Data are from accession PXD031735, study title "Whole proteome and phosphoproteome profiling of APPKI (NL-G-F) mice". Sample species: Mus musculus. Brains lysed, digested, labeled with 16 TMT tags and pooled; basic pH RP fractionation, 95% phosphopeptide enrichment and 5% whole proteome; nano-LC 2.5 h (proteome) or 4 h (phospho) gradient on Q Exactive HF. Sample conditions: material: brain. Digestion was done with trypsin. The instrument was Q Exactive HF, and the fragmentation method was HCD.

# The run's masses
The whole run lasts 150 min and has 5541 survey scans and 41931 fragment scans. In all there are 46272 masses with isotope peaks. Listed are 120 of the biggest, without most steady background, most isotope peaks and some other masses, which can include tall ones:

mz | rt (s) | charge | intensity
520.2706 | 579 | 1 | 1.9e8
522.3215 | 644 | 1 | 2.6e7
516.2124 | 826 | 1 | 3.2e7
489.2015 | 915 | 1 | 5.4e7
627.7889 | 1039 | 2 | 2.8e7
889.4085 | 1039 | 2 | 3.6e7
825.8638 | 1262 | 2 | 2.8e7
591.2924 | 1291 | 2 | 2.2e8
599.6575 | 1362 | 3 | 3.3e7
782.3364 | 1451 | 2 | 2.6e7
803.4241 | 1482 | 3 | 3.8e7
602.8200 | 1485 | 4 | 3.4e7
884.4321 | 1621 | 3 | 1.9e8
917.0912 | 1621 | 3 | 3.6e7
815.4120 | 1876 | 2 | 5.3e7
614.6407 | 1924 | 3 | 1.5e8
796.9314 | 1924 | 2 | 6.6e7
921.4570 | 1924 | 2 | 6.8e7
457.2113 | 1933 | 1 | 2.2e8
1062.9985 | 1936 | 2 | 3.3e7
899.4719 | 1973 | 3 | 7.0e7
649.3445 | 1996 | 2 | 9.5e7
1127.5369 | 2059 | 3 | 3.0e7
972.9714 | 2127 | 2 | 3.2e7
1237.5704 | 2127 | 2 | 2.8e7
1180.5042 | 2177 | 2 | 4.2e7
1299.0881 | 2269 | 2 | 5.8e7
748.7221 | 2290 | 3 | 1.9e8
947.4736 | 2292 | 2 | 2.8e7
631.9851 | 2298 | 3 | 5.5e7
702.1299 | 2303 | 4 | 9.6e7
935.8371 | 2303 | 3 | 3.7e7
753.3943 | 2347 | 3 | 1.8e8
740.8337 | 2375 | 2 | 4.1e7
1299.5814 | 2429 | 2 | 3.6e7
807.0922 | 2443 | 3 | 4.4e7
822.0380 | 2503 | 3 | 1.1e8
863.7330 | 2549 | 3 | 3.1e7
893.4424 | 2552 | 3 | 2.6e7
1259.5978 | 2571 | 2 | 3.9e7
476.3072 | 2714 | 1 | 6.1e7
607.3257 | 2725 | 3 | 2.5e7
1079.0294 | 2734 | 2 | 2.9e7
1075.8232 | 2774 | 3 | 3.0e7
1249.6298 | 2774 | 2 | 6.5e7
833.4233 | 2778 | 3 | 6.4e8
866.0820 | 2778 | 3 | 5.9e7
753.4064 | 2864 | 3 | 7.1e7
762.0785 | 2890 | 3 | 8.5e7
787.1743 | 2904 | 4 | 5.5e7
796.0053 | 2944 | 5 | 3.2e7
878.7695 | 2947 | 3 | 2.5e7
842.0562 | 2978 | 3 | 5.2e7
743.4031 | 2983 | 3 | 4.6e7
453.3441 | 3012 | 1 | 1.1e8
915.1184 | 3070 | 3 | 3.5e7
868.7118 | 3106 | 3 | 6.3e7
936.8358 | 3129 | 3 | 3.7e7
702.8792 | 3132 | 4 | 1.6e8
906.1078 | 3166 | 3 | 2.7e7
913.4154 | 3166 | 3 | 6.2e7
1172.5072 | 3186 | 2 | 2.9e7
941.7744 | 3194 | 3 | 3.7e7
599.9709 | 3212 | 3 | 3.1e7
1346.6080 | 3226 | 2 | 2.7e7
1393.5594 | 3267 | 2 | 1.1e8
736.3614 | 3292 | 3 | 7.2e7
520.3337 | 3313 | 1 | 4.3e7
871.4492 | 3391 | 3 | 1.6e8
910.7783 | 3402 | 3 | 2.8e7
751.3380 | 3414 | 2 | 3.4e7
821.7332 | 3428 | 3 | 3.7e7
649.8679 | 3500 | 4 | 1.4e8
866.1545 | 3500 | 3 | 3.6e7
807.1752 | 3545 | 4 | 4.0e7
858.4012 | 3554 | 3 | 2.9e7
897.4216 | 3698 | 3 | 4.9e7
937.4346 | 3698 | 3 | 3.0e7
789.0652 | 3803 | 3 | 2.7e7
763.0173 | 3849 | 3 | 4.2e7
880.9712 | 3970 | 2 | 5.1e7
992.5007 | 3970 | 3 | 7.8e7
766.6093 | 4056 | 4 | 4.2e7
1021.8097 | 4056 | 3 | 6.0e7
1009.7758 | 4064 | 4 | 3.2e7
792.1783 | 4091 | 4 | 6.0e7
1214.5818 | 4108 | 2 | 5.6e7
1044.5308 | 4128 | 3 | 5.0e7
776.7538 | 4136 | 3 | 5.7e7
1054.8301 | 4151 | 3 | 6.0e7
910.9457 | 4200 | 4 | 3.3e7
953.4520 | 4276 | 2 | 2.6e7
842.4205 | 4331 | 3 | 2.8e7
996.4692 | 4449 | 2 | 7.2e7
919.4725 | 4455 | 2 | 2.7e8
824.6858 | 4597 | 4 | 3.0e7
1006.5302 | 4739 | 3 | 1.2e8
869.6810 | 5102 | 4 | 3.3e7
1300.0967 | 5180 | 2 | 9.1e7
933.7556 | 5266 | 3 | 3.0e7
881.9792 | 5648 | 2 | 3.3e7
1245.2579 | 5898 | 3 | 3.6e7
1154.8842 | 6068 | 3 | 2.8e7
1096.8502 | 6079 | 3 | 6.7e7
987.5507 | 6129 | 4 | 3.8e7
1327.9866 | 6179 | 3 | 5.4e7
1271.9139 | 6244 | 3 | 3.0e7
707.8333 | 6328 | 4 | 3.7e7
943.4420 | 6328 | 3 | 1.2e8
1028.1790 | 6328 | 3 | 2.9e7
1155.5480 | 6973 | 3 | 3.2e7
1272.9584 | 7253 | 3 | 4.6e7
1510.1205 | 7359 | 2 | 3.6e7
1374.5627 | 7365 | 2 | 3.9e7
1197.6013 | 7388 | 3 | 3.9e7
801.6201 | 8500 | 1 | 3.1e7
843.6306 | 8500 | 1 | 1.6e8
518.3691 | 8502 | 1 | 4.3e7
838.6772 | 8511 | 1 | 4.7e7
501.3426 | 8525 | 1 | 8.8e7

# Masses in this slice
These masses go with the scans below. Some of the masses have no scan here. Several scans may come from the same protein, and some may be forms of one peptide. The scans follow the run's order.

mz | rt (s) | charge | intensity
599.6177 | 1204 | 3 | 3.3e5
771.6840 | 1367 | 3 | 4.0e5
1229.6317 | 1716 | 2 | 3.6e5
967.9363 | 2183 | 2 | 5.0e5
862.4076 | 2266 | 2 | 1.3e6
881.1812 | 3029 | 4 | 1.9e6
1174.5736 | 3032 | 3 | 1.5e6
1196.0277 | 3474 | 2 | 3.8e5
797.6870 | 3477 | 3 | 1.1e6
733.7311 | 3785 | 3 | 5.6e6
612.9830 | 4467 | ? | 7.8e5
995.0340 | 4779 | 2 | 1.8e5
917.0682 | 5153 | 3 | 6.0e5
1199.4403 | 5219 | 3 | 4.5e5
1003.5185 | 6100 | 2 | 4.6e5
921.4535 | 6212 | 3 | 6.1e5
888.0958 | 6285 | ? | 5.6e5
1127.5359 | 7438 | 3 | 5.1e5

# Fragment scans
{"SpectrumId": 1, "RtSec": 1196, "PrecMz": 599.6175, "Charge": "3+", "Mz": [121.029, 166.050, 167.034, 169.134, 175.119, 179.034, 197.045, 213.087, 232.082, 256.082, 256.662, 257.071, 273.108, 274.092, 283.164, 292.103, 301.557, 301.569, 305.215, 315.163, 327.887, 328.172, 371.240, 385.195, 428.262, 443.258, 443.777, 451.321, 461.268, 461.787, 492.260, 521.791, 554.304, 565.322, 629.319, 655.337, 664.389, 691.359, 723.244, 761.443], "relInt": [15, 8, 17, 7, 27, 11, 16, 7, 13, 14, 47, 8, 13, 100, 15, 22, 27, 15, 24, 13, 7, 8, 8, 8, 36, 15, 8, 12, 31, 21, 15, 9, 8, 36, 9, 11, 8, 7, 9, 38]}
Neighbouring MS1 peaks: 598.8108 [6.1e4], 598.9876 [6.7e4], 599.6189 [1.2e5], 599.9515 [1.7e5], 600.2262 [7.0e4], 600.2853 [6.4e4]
Assigned peaks:
  761.44 y7-CH4SO
  428.26 y4-CH4SO
  565.32 y5-CH4SO
  461.27 b2-H2O
  175.12 y1
  305.22 cleaved tag
  492.26 y4
  283.16 y5-CH4SO++
  315.16 y5++
  629.32 y5
  664.39 y6-CH4SO
  371.24 y3-CH4SO
  691.36 b4
Peptide: (+304.21)-SSPDNS(+79.97)PVHGM(+15.99)LR (leaning); or (+304.21)-SS(+79.97)PDNSPVHGM(+15.99)LR (doubtful)
Too few site-determining ions to place the modification firmly.
From: Calcium-activated potassium channel subunit alpha-1 (Kcnma1, Q08460)

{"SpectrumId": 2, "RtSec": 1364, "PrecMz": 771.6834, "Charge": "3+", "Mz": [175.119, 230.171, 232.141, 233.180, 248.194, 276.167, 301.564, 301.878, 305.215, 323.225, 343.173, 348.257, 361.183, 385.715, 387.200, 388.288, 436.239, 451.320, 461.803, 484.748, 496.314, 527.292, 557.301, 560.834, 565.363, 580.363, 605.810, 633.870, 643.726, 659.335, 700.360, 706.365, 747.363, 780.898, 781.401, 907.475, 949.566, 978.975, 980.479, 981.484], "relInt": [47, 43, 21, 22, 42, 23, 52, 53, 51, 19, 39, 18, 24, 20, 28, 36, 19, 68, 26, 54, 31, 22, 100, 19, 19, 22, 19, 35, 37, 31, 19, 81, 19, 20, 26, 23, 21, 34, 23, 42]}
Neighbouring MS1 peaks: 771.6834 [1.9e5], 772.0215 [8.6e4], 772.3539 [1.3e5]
Assigned peaks:
  557.30 b2
  451.32 y1
  484.75 b6-H3PO4++
  305.22 cleaved tag
  343.17 internal GRE
  907.48 y5-H3PO4
  580.36 y2
  385.72 b4++
  605.81 b8-H3PO4++
Peptide: (+304.21)-HDGRES(+79.97)LES(+79.97)EEEK(+304.21) (fairly confident)
From: Zinc finger CCHC domain-containing protein 2 (Zcchc2, Q69ZB8)

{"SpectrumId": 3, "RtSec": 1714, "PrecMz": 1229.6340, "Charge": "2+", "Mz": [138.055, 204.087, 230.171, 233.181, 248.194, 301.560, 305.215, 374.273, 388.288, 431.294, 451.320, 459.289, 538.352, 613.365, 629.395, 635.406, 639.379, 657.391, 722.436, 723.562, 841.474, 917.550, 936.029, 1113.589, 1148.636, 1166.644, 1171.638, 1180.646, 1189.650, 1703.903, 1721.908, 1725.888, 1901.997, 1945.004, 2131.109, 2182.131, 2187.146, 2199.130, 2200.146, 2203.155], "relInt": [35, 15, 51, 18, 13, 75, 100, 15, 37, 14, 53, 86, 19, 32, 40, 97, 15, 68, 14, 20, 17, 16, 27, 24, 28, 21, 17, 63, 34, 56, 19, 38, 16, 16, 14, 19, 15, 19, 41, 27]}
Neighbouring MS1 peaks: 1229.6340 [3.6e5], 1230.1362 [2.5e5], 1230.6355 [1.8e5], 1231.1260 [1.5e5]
Assigned peaks:
  305.22 cleaved tag
  635.41 y3
  459.29 b2
  657.39 b4
  1180.65 precursor-H3PO4++
  1703.90 y15-H3PO4
  451.32 y1
  629.40 a4
  1725.89 b16-H3PO4
  1148.64 y9-H3PO4
  1113.59 b9
  538.35 y2
  841.47 b6
  1902.00 y17-H3PO4
  917.55 y6-H3PO4
  639.38 b4-H2O
  374.27 a1
  431.29 a2
Peptide: (+304.21)-PGPTPSGTNVGSSGRS(+79.97)PSK(+304.21) (leaning); or (+304.21)-PGPTPSGTNVGSS(+79.97)GRSPSK(+304.21) (doubtful); or (+304.21)-PGPTPSGTNVGS(+79.97)SGRSPSK(+304.21) (doubtful)
Too few site-determining ions to place the modification firmly.
From: Protein transport protein Sec61 subunit beta (Sec61b, Q9CQS8)

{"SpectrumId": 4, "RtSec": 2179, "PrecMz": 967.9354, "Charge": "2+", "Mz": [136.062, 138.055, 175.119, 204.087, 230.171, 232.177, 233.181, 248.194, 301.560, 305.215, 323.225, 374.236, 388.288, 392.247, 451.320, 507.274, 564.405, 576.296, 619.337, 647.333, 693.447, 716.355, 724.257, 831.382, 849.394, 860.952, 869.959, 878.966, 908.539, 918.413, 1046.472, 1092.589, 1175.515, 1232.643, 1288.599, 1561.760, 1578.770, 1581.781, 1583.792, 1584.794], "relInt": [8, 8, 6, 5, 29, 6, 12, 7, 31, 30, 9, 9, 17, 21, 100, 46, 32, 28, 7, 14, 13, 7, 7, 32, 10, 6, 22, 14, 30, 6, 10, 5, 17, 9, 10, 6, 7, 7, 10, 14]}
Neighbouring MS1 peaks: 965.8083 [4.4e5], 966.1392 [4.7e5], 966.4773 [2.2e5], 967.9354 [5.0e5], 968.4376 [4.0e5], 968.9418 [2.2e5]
Assigned peaks:
  451.32 y1
  507.27 b2
  564.41 y2
  305.22 cleaved tag
  908.54 y5
  576.30 b3-H3PO4
  392.25 b1
  647.33 b4-H3PO4
  693.45 y3
  1092.59 y7-H3PO4
Peptide: (+304.21)-SDS(+79.97)AS(+79.97)DSQEIK(+304.21) (leaning); or (+304.21)-SDS(+79.97)ASDS(+79.97)QEIK(+304.21) (doubtful)
Too few site-determining ions to place the modification firmly.
From: Glycylpeptide N-tetradecanoyltransferase 2 (Nmt2, O70311)

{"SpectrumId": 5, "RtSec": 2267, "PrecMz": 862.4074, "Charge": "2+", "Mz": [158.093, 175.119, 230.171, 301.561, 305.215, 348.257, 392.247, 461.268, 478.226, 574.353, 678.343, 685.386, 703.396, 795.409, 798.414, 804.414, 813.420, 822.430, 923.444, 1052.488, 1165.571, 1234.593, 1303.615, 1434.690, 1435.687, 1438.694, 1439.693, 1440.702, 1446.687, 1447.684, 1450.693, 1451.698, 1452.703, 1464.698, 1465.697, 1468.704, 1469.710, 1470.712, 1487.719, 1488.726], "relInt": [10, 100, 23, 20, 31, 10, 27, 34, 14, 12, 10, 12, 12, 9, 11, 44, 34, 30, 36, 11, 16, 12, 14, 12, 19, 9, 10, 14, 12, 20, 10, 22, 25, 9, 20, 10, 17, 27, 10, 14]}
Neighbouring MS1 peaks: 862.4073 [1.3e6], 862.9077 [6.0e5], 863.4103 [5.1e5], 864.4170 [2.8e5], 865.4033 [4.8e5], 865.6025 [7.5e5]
Assigned peaks:
  175.12 y1
  923.44 y9
  813.42 precursor-H3PO4++
  461.27 b2-H3PO4
  305.22 cleaved tag
  392.25 b1
  1165.57 y11
  478.23 y4
  1234.59 y12-H3PO4
  574.35 b3-H3PO4
  703.40 b4-H3PO4
  1052.49 y10
  678.34 y6
  158.09 y1-NH3
Peptide: (+304.21)-SS(+79.97)LETGSSLSTDR (confident)
From: IQ motif and Sec7 domain 1 (Iqsec1, A0A1D5RM83)

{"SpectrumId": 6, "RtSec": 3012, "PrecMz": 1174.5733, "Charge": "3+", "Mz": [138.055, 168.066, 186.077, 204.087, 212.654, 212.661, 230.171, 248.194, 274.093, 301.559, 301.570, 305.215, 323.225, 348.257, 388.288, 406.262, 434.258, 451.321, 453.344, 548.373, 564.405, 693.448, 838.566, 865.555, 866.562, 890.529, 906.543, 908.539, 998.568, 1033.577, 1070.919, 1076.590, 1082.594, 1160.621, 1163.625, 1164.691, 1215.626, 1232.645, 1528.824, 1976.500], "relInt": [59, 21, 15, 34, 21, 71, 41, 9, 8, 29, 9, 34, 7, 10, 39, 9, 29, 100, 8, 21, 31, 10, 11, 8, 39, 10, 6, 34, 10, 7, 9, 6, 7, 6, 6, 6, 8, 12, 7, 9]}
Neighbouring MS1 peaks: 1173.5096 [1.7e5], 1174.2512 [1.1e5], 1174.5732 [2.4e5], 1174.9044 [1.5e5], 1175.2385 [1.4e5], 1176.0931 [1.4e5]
Assigned peaks:
  451.32 y1
  866.56 b2
  305.22 cleaved tag
  908.54 y5
  564.41 y2
  434.26 b1
  838.57 a2
  998.57 b11-H3PO4++
  693.45 y3
  890.53 y5-H2O
  406.26 a1
  1163.63 y8-H3PO4
  906.54 b9++
  1164.69 b5
Peptide: (+304.21)-EK(+304.21)PNSGGTK(+304.21)S(+79.97)DS(+79.97)AS(+79.97)DSQEIK(+304.21) (leaning); or (+304.21)-EK(+304.21)PNSGGT(+79.97)K(+304.21)SDS(+79.97)AS(+79.97)DSQEIK(+304.21) (doubtful)
Too few site-determining ions to place the modification firmly.
From: Glycylpeptide N-tetradecanoyltransferase 2 (Nmt2, O70311)

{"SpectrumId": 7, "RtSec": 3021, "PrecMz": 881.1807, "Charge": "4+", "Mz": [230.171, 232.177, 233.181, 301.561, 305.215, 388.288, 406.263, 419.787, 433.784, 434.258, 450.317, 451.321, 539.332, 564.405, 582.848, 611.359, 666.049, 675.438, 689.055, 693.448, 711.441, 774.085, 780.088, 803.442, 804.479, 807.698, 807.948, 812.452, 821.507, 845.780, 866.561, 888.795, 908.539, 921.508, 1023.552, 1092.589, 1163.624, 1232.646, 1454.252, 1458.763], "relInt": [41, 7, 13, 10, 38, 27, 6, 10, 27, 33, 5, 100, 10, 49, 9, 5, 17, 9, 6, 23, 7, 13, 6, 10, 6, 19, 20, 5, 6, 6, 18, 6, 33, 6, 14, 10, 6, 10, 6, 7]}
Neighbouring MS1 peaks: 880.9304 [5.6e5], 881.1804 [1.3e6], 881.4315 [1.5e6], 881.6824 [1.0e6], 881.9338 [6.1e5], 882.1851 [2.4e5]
Assigned peaks:
  451.32 y1
  564.41 y2
  305.22 cleaved tag
  908.54 y5
  434.26 b1
  433.78 b2++
  693.45 y3
  866.56 b2
  539.33 b4++
  1092.59 y7-H3PO4
  675.44 y3-H2O
  582.85 b5++
  1163.62 y8-H3PO4
  406.26 a1
  821.51 y4
  804.48 y4-NH3
  611.36 b6++
Peptide: (+304.21)-EK(+304.21)PNSGGTK(+304.21)S(+79.97)DS(+79.97)AS(+79.97)DSQEIK(+304.21) (tentative); or (+304.21)-EK(+304.21)PNSGGT(+79.97)K(+304.21)S(+79.97)DSAS(+79.97)DSQEIK(+304.21) (doubtful); or (+304.21)-EK(+304.21)PNSGGT(+79.97)K(+304.21)SDS(+79.97)AS(+79.97)DSQEIK(+304.21) (doubtful)
Too few site-determining ions to place the modification firmly.
From: Glycylpeptide N-tetradecanoyltransferase 2 (Nmt2, O70311)

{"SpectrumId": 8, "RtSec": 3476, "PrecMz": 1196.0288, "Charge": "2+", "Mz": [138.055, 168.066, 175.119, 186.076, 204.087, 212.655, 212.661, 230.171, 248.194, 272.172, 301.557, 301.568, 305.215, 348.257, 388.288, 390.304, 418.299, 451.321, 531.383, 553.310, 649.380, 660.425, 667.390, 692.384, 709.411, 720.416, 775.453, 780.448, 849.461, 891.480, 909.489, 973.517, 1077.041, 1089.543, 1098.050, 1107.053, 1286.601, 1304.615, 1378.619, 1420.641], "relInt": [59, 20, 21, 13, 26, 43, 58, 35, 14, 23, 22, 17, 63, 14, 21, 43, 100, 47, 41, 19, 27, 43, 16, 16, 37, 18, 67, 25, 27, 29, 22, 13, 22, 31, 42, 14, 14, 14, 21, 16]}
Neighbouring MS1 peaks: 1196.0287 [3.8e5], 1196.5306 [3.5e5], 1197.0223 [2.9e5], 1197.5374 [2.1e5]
Assigned peaks:
  418.30 b1
  775.45 b4
  305.22 cleaved tag
  660.43 b3
  390.30 a1
  531.38 b2
  709.41 y6
  891.48 y8-H2O
  780.45 y7
  272.17 y2
  909.49 y8
  175.12 y1
  692.38 y6-NH3
  973.52 b6-H3PO4
Peptide: (+304.21)-LLEDS(+79.97)ES(+79.97)EDEAPPSRPR (confident)
From: Splicing factor YJU2 (Yju2, Q9D6J3)

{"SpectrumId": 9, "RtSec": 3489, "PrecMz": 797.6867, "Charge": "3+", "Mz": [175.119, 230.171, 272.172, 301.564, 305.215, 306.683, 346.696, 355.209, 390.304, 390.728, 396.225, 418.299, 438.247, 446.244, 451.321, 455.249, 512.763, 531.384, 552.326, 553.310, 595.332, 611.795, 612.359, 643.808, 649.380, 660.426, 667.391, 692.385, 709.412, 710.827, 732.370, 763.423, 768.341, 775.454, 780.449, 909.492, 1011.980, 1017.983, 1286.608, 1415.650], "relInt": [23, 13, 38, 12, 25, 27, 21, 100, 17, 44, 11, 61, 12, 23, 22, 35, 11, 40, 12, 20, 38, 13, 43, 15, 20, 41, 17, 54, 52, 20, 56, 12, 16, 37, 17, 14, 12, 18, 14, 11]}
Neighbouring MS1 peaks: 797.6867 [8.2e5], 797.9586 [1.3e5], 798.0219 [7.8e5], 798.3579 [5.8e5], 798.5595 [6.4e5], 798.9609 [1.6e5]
Same neutral mass as scan 8, in a different charge state and at about the same time. Recurring here: scan 8's b2, b3, b4, y1, y2, y6, y7 and y8.
Assigned peaks:
  355.21 y6++
  418.30 b1
  692.39 y6-NH3
  709.41 y6
  390.73 y7++
  612.36 y5
  660.43 b3
  531.38 b2
  272.17 y2
  595.33 y5-NH3
  775.45 b4
  455.25 y8++
  306.68 y5++
  305.22 cleaved tag
  175.12 y1
  446.24 y8-H2O++
  346.70 y6-NH3++
  780.45 y7
  390.30 a1
  909.49 y8
  611.80 y11-H3PO4++
  438.25 internal PPSR
  763.42 y7-NH3
  512.76 y9++
Peptide: (+304.21)-LLEDS(+79.97)ES(+79.97)EDEAPPSRPR (confident)
From: Splicing factor YJU2 (Yju2, Q9D6J3)

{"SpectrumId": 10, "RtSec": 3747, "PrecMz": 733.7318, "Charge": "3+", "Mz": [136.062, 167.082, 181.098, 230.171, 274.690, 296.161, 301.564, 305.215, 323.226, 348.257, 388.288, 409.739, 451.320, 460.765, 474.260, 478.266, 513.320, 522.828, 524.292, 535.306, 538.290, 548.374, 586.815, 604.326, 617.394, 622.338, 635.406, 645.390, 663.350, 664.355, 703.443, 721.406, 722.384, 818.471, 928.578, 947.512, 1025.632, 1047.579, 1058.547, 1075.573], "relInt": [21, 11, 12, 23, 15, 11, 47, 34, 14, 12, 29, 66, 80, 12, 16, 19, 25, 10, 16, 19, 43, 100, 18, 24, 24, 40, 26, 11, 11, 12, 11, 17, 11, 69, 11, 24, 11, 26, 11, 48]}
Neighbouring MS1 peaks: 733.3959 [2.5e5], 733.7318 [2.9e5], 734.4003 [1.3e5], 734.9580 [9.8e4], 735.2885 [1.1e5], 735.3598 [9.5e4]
Assigned peaks:
  548.37 y2
  451.32 y1
  818.47 b4
  409.74 b4++
  1075.57 b6
  538.29 b6++
  305.22 cleaved tag
  1047.58 a6
  513.32 y7-H3PO4++
  617.39 y3-H3PO4
  947.51 b5
  586.82 b7++
  474.26 b5++
  274.69 y2++
  1025.63 y7-H3PO4
  1058.55 b6-NH3
  703.44 b3
  296.16 internal PPT
  928.58 y6-H3PO4
Peptide: (+304.21)-RLEDEQPPTLS(+79.97)PK(+304.21) isolated at M+1 (tentative); or (+304.21)-RLEDEQPPT(+79.97)LSPK(+304.21) isolated at M+1 (tentative)
Too few site-determining ions to place the modification firmly.
From: Calcium-activated potassium channel subunit alpha-1 (Kcnma1, Q08460)

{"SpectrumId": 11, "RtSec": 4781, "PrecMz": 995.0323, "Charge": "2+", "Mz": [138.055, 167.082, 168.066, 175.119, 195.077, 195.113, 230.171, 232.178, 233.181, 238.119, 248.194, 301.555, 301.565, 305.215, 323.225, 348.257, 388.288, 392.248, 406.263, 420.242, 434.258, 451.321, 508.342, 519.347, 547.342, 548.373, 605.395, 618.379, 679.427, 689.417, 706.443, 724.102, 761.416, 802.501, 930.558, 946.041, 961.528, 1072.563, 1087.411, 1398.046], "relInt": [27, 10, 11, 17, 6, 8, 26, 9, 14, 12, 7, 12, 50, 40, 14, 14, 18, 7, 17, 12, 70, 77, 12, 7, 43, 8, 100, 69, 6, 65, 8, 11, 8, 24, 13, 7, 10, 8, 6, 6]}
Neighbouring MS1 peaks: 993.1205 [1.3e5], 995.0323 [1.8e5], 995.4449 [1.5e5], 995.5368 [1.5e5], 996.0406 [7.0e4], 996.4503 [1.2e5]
Assigned peaks:
  605.40 y3
  451.32 y1
  434.26 b1
  618.38 b3
  689.42 b4
  547.34 b2
  305.22 cleaved tag
  802.50 b5
  406.26 a1
  930.56 b6
  508.34 y2
  961.53 y7-H3PO4
  706.44 y4
  519.35 a2
  946.04 precursor-H3PO4++
Peptide: (+304.21)-ELAALQGS(+79.97)ETPGK(+304.21) (fairly confident)
From: Muscarinic acetylcholine receptor M1 (Chrm1, P12657)

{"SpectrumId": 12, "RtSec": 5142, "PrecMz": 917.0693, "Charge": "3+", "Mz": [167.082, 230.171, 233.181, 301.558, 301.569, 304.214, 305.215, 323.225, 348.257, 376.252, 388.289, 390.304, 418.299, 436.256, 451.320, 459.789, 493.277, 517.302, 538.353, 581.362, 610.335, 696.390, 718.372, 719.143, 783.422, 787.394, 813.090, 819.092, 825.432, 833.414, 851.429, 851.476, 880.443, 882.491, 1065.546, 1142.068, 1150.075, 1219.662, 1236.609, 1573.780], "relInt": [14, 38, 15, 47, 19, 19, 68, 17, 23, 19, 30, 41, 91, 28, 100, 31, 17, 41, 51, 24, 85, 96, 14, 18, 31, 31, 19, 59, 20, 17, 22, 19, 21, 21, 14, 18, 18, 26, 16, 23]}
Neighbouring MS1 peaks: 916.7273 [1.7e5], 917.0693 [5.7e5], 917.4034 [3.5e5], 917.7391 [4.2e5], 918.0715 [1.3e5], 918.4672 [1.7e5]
Assigned peaks:
  451.32 y1
  696.39 b3
  418.30 b1
  610.34 y8-H3PO4++
  305.22 cleaved tag
  517.30 y6-H3PO4++
  390.30 a1
  783.42 b4
  459.79 y5-H3PO4++
  1219.66 y8-H3PO4
  581.36 b2
  882.49 b5
  304.21 y2++
  718.37 y10-H3PO4++
Peptide: (+304.21)-LYDSVS(+79.97)S(+79.97)TDGEDS(+79.97)LERK(+304.21) (fairly confident); or (+304.21)-LYDSVSS(+79.97)T(+79.97)DGEDS(+79.97)LERK(+304.21) (doubtful); or (+304.21)-LYDSVS(+79.97)ST(+79.97)DGEDS(+79.97)LERK(+304.21) (doubtful)
Too few site-determining ions to place the modification firmly.
From: Neurabin-1 (Ppp1r9a, H3BJD6)

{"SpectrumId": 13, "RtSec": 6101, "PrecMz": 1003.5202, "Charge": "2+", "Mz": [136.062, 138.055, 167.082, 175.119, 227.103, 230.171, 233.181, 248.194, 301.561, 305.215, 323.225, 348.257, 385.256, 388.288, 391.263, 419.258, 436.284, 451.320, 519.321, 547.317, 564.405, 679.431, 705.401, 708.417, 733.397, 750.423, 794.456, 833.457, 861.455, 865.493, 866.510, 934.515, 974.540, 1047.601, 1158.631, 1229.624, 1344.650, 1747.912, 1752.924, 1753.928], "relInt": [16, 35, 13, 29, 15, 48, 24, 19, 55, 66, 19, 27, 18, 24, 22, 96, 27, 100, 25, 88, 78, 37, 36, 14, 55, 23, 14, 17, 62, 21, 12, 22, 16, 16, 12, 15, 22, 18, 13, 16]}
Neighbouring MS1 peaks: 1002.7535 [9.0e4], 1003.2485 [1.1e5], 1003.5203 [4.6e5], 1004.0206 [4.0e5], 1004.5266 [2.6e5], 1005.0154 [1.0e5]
Assigned peaks:
  451.32 y1
  419.26 b1
  547.32 b2
  564.41 y2
  305.22 cleaved tag
  861.46 b4
  733.40 b3
  679.43 y3
  705.40 a3
  519.32 a2
  934.52 y6-H3PO4
  1344.65 b9-H3PO4
  391.26 a1
  865.49 y5
  833.46 a4
  1047.60 y7-H3PO4
  974.54 b5
  1229.62 b8-H3PO4
  794.46 y4
Peptide: (+304.21)-NQWQLS(+79.97)ADDLK(+304.21) (confident)
From: 2',3'-cyclic-nucleotide 3'-phosphodiesterase (Cnp, P16330)

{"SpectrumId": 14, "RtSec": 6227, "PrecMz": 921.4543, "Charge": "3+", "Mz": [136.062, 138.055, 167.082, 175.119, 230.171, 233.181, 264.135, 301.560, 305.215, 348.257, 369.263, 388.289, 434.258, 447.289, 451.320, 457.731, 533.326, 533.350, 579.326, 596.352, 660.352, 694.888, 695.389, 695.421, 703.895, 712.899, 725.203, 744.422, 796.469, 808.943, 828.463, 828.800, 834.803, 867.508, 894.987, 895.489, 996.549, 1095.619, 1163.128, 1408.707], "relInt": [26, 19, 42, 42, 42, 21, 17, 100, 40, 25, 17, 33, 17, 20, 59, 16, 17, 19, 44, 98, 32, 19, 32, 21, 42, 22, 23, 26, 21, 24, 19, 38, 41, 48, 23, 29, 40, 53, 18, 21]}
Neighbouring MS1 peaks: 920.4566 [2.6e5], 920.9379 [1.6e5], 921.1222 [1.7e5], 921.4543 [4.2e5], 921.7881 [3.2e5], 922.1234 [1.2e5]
Assigned peaks:
  596.35 y5-CH4SO
  175.12 y1
  305.22 cleaved tag
  660.35 y5
  712.90 b8-H3PO4++
  695.42 y6-CH4SO
  447.29 b3-H3PO4++
  369.26 b1++
Peptide: (+304.21)-K(+304.21)SS(+79.97)TVSEDVEAT(+79.97)VPM(+15.99)LQR isolated at M+1 (doubtful); or (+304.21)-K(+304.21)S(+79.97)STVSEDVEAT(+79.97)VPM(+15.99)LQR isolated at M+1 (doubtful)
Too few site-determining ions to place the modification firmly.
From: Volume-regulated anion channel subunit LRRC8A (Lrrc8a, Q80WG5), if the peptide is right

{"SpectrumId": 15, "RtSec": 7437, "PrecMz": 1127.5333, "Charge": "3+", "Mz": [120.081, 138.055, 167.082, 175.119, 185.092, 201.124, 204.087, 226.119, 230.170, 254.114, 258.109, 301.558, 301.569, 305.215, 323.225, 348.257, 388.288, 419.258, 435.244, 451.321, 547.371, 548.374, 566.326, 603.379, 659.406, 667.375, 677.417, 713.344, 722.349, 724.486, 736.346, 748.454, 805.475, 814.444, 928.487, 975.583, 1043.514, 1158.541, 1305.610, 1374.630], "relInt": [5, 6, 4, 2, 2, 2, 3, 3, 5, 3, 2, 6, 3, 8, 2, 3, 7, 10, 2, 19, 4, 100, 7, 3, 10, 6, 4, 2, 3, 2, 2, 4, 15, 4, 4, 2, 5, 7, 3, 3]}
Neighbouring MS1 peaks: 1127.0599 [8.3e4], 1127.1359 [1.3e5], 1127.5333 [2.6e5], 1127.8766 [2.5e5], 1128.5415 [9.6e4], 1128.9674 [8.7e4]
Assigned peaks:
  548.37 y2
  451.32 y1
  805.48 y5
  659.41 y3-H2O
  419.26 b1
  305.22 cleaved tag
  1158.54 b7
  566.33 b2
  667.38 b3
  120.08 F immonium
  1043.51 b6
  814.44 b4
  167.08 internal PS-H2O
  748.45 y4
  677.42 y3
  928.49 b5
  1374.63 b9-H3PO4
  1305.61 b8
  201.12 internal LS
  975.58 y7
  258.11 internal GAE
  185.09 internal PS
Peptide: (+304.21)-NFTFNDDFS(+79.97)PSSTSSADLSGLGAEPK(+304.21) isolated at M+1 (leaning); or (+304.21)-NFTFNDDFSPSSTSSADLS(+79.97)GLGAEPK(+304.21) isolated at M+1 (doubtful)
Too few site-determining ions to place the modification firmly.
From: Neurabin-1 (Ppp1r9a, H3BJD6)

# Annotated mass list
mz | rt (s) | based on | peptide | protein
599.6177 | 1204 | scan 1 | (+304.21)-SSPDNS(+79.97)PVHGM(+15.99)LR (site uncertain) | Kcnma1
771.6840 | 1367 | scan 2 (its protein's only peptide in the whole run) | (+304.21)-HDGRES(+79.97)LES(+79.97)EEEK(+304.21) | Zcchc2 (rests on one peptide)
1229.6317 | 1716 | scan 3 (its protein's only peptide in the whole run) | (+304.21)-PGPTPSGTNVGSSGRS(+79.97)PSK(+304.21) (site uncertain) | Sec61b (rests on one peptide)
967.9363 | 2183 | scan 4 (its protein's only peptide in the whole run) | (+304.21)-SDS(+79.97)AS(+79.97)DSQEIK(+304.21) (site uncertain) | Nmt2 (rests on one peptide)
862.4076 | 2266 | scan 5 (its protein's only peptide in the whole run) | (+304.21)-SS(+79.97)LETGSSLSTDR | Iqsec1 (rests on one peptide)
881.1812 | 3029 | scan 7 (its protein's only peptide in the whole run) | (+304.21)-EK(+304.21)PNSGGTK(+304.21)S(+79.97)DS(+79.97)AS(+79.97)DSQEIK(+304.21) (site uncertain) | Nmt2 (rests on one peptide)
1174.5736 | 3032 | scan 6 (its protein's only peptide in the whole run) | (+304.21)-EK(+304.21)PNSGGTK(+304.21)S(+79.97)DS(+79.97)AS(+79.97)DSQEIK(+304.21) (site uncertain) | Nmt2 (rests on one peptide)
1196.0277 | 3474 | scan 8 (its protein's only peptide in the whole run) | (+304.21)-LLEDS(+79.97)ES(+79.97)EDEAPPSRPR | Yju2 (rests on one peptide)
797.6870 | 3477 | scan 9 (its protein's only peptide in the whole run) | (+304.21)-LLEDS(+79.97)ES(+79.97)EDEAPPSRPR | Yju2 (rests on one peptide)
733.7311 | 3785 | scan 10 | (+304.21)-RLEDEQPPTLS(+79.97)PK(+304.21) isolated at M+1 (site uncertain) | Kcnma1
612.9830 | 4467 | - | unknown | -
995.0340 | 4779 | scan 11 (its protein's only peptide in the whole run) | (+304.21)-ELAALQGS(+79.97)ETPGK(+304.21) | Chrm1 (rests on one peptide)
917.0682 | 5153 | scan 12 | (+304.21)-LYDSVS(+79.97)S(+79.97)TDGEDS(+79.97)LERK(+304.21) (site uncertain) | Ppp1r9a
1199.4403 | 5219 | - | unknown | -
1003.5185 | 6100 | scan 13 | (+304.21)-NQWQLS(+79.97)ADDLK(+304.21) | Cnp
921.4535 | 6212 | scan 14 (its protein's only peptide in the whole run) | (+304.21)-K(+304.21)SS(+79.97)TVSEDVEAT(+79.97)VPM(+15.99)LQR isolated at M+1 (only a guess) | Lrrc8a, if the peptide is right (rests on one peptide)
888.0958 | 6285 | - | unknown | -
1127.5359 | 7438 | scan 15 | (+304.21)-NFTFNDDFS(+79.97)PSSTSSADLSGLGAEPK(+304.21) isolated at M+1 (site uncertain) | Ppp1r9a

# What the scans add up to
- Scans 1 and 10: 2 peptides of Calcium-activated potassium channel subunit alpha-1 (Kcnma1, Q08460). These scans cover residues 701-713 and 923-935 of its 1209 residues.
- Scans 4, 6 and 7: 2 peptides of Glycylpeptide N-tetradecanoyltransferase 2 (Nmt2, O70311). These scans cover residues 57-76 of its 529 residues.
- Scans 12 and 15: 2 peptides of Neurabin-1 (Ppp1r9a, H3BJD6). These scans cover residues 904-920 and 1126-1151 of its 1292 residues.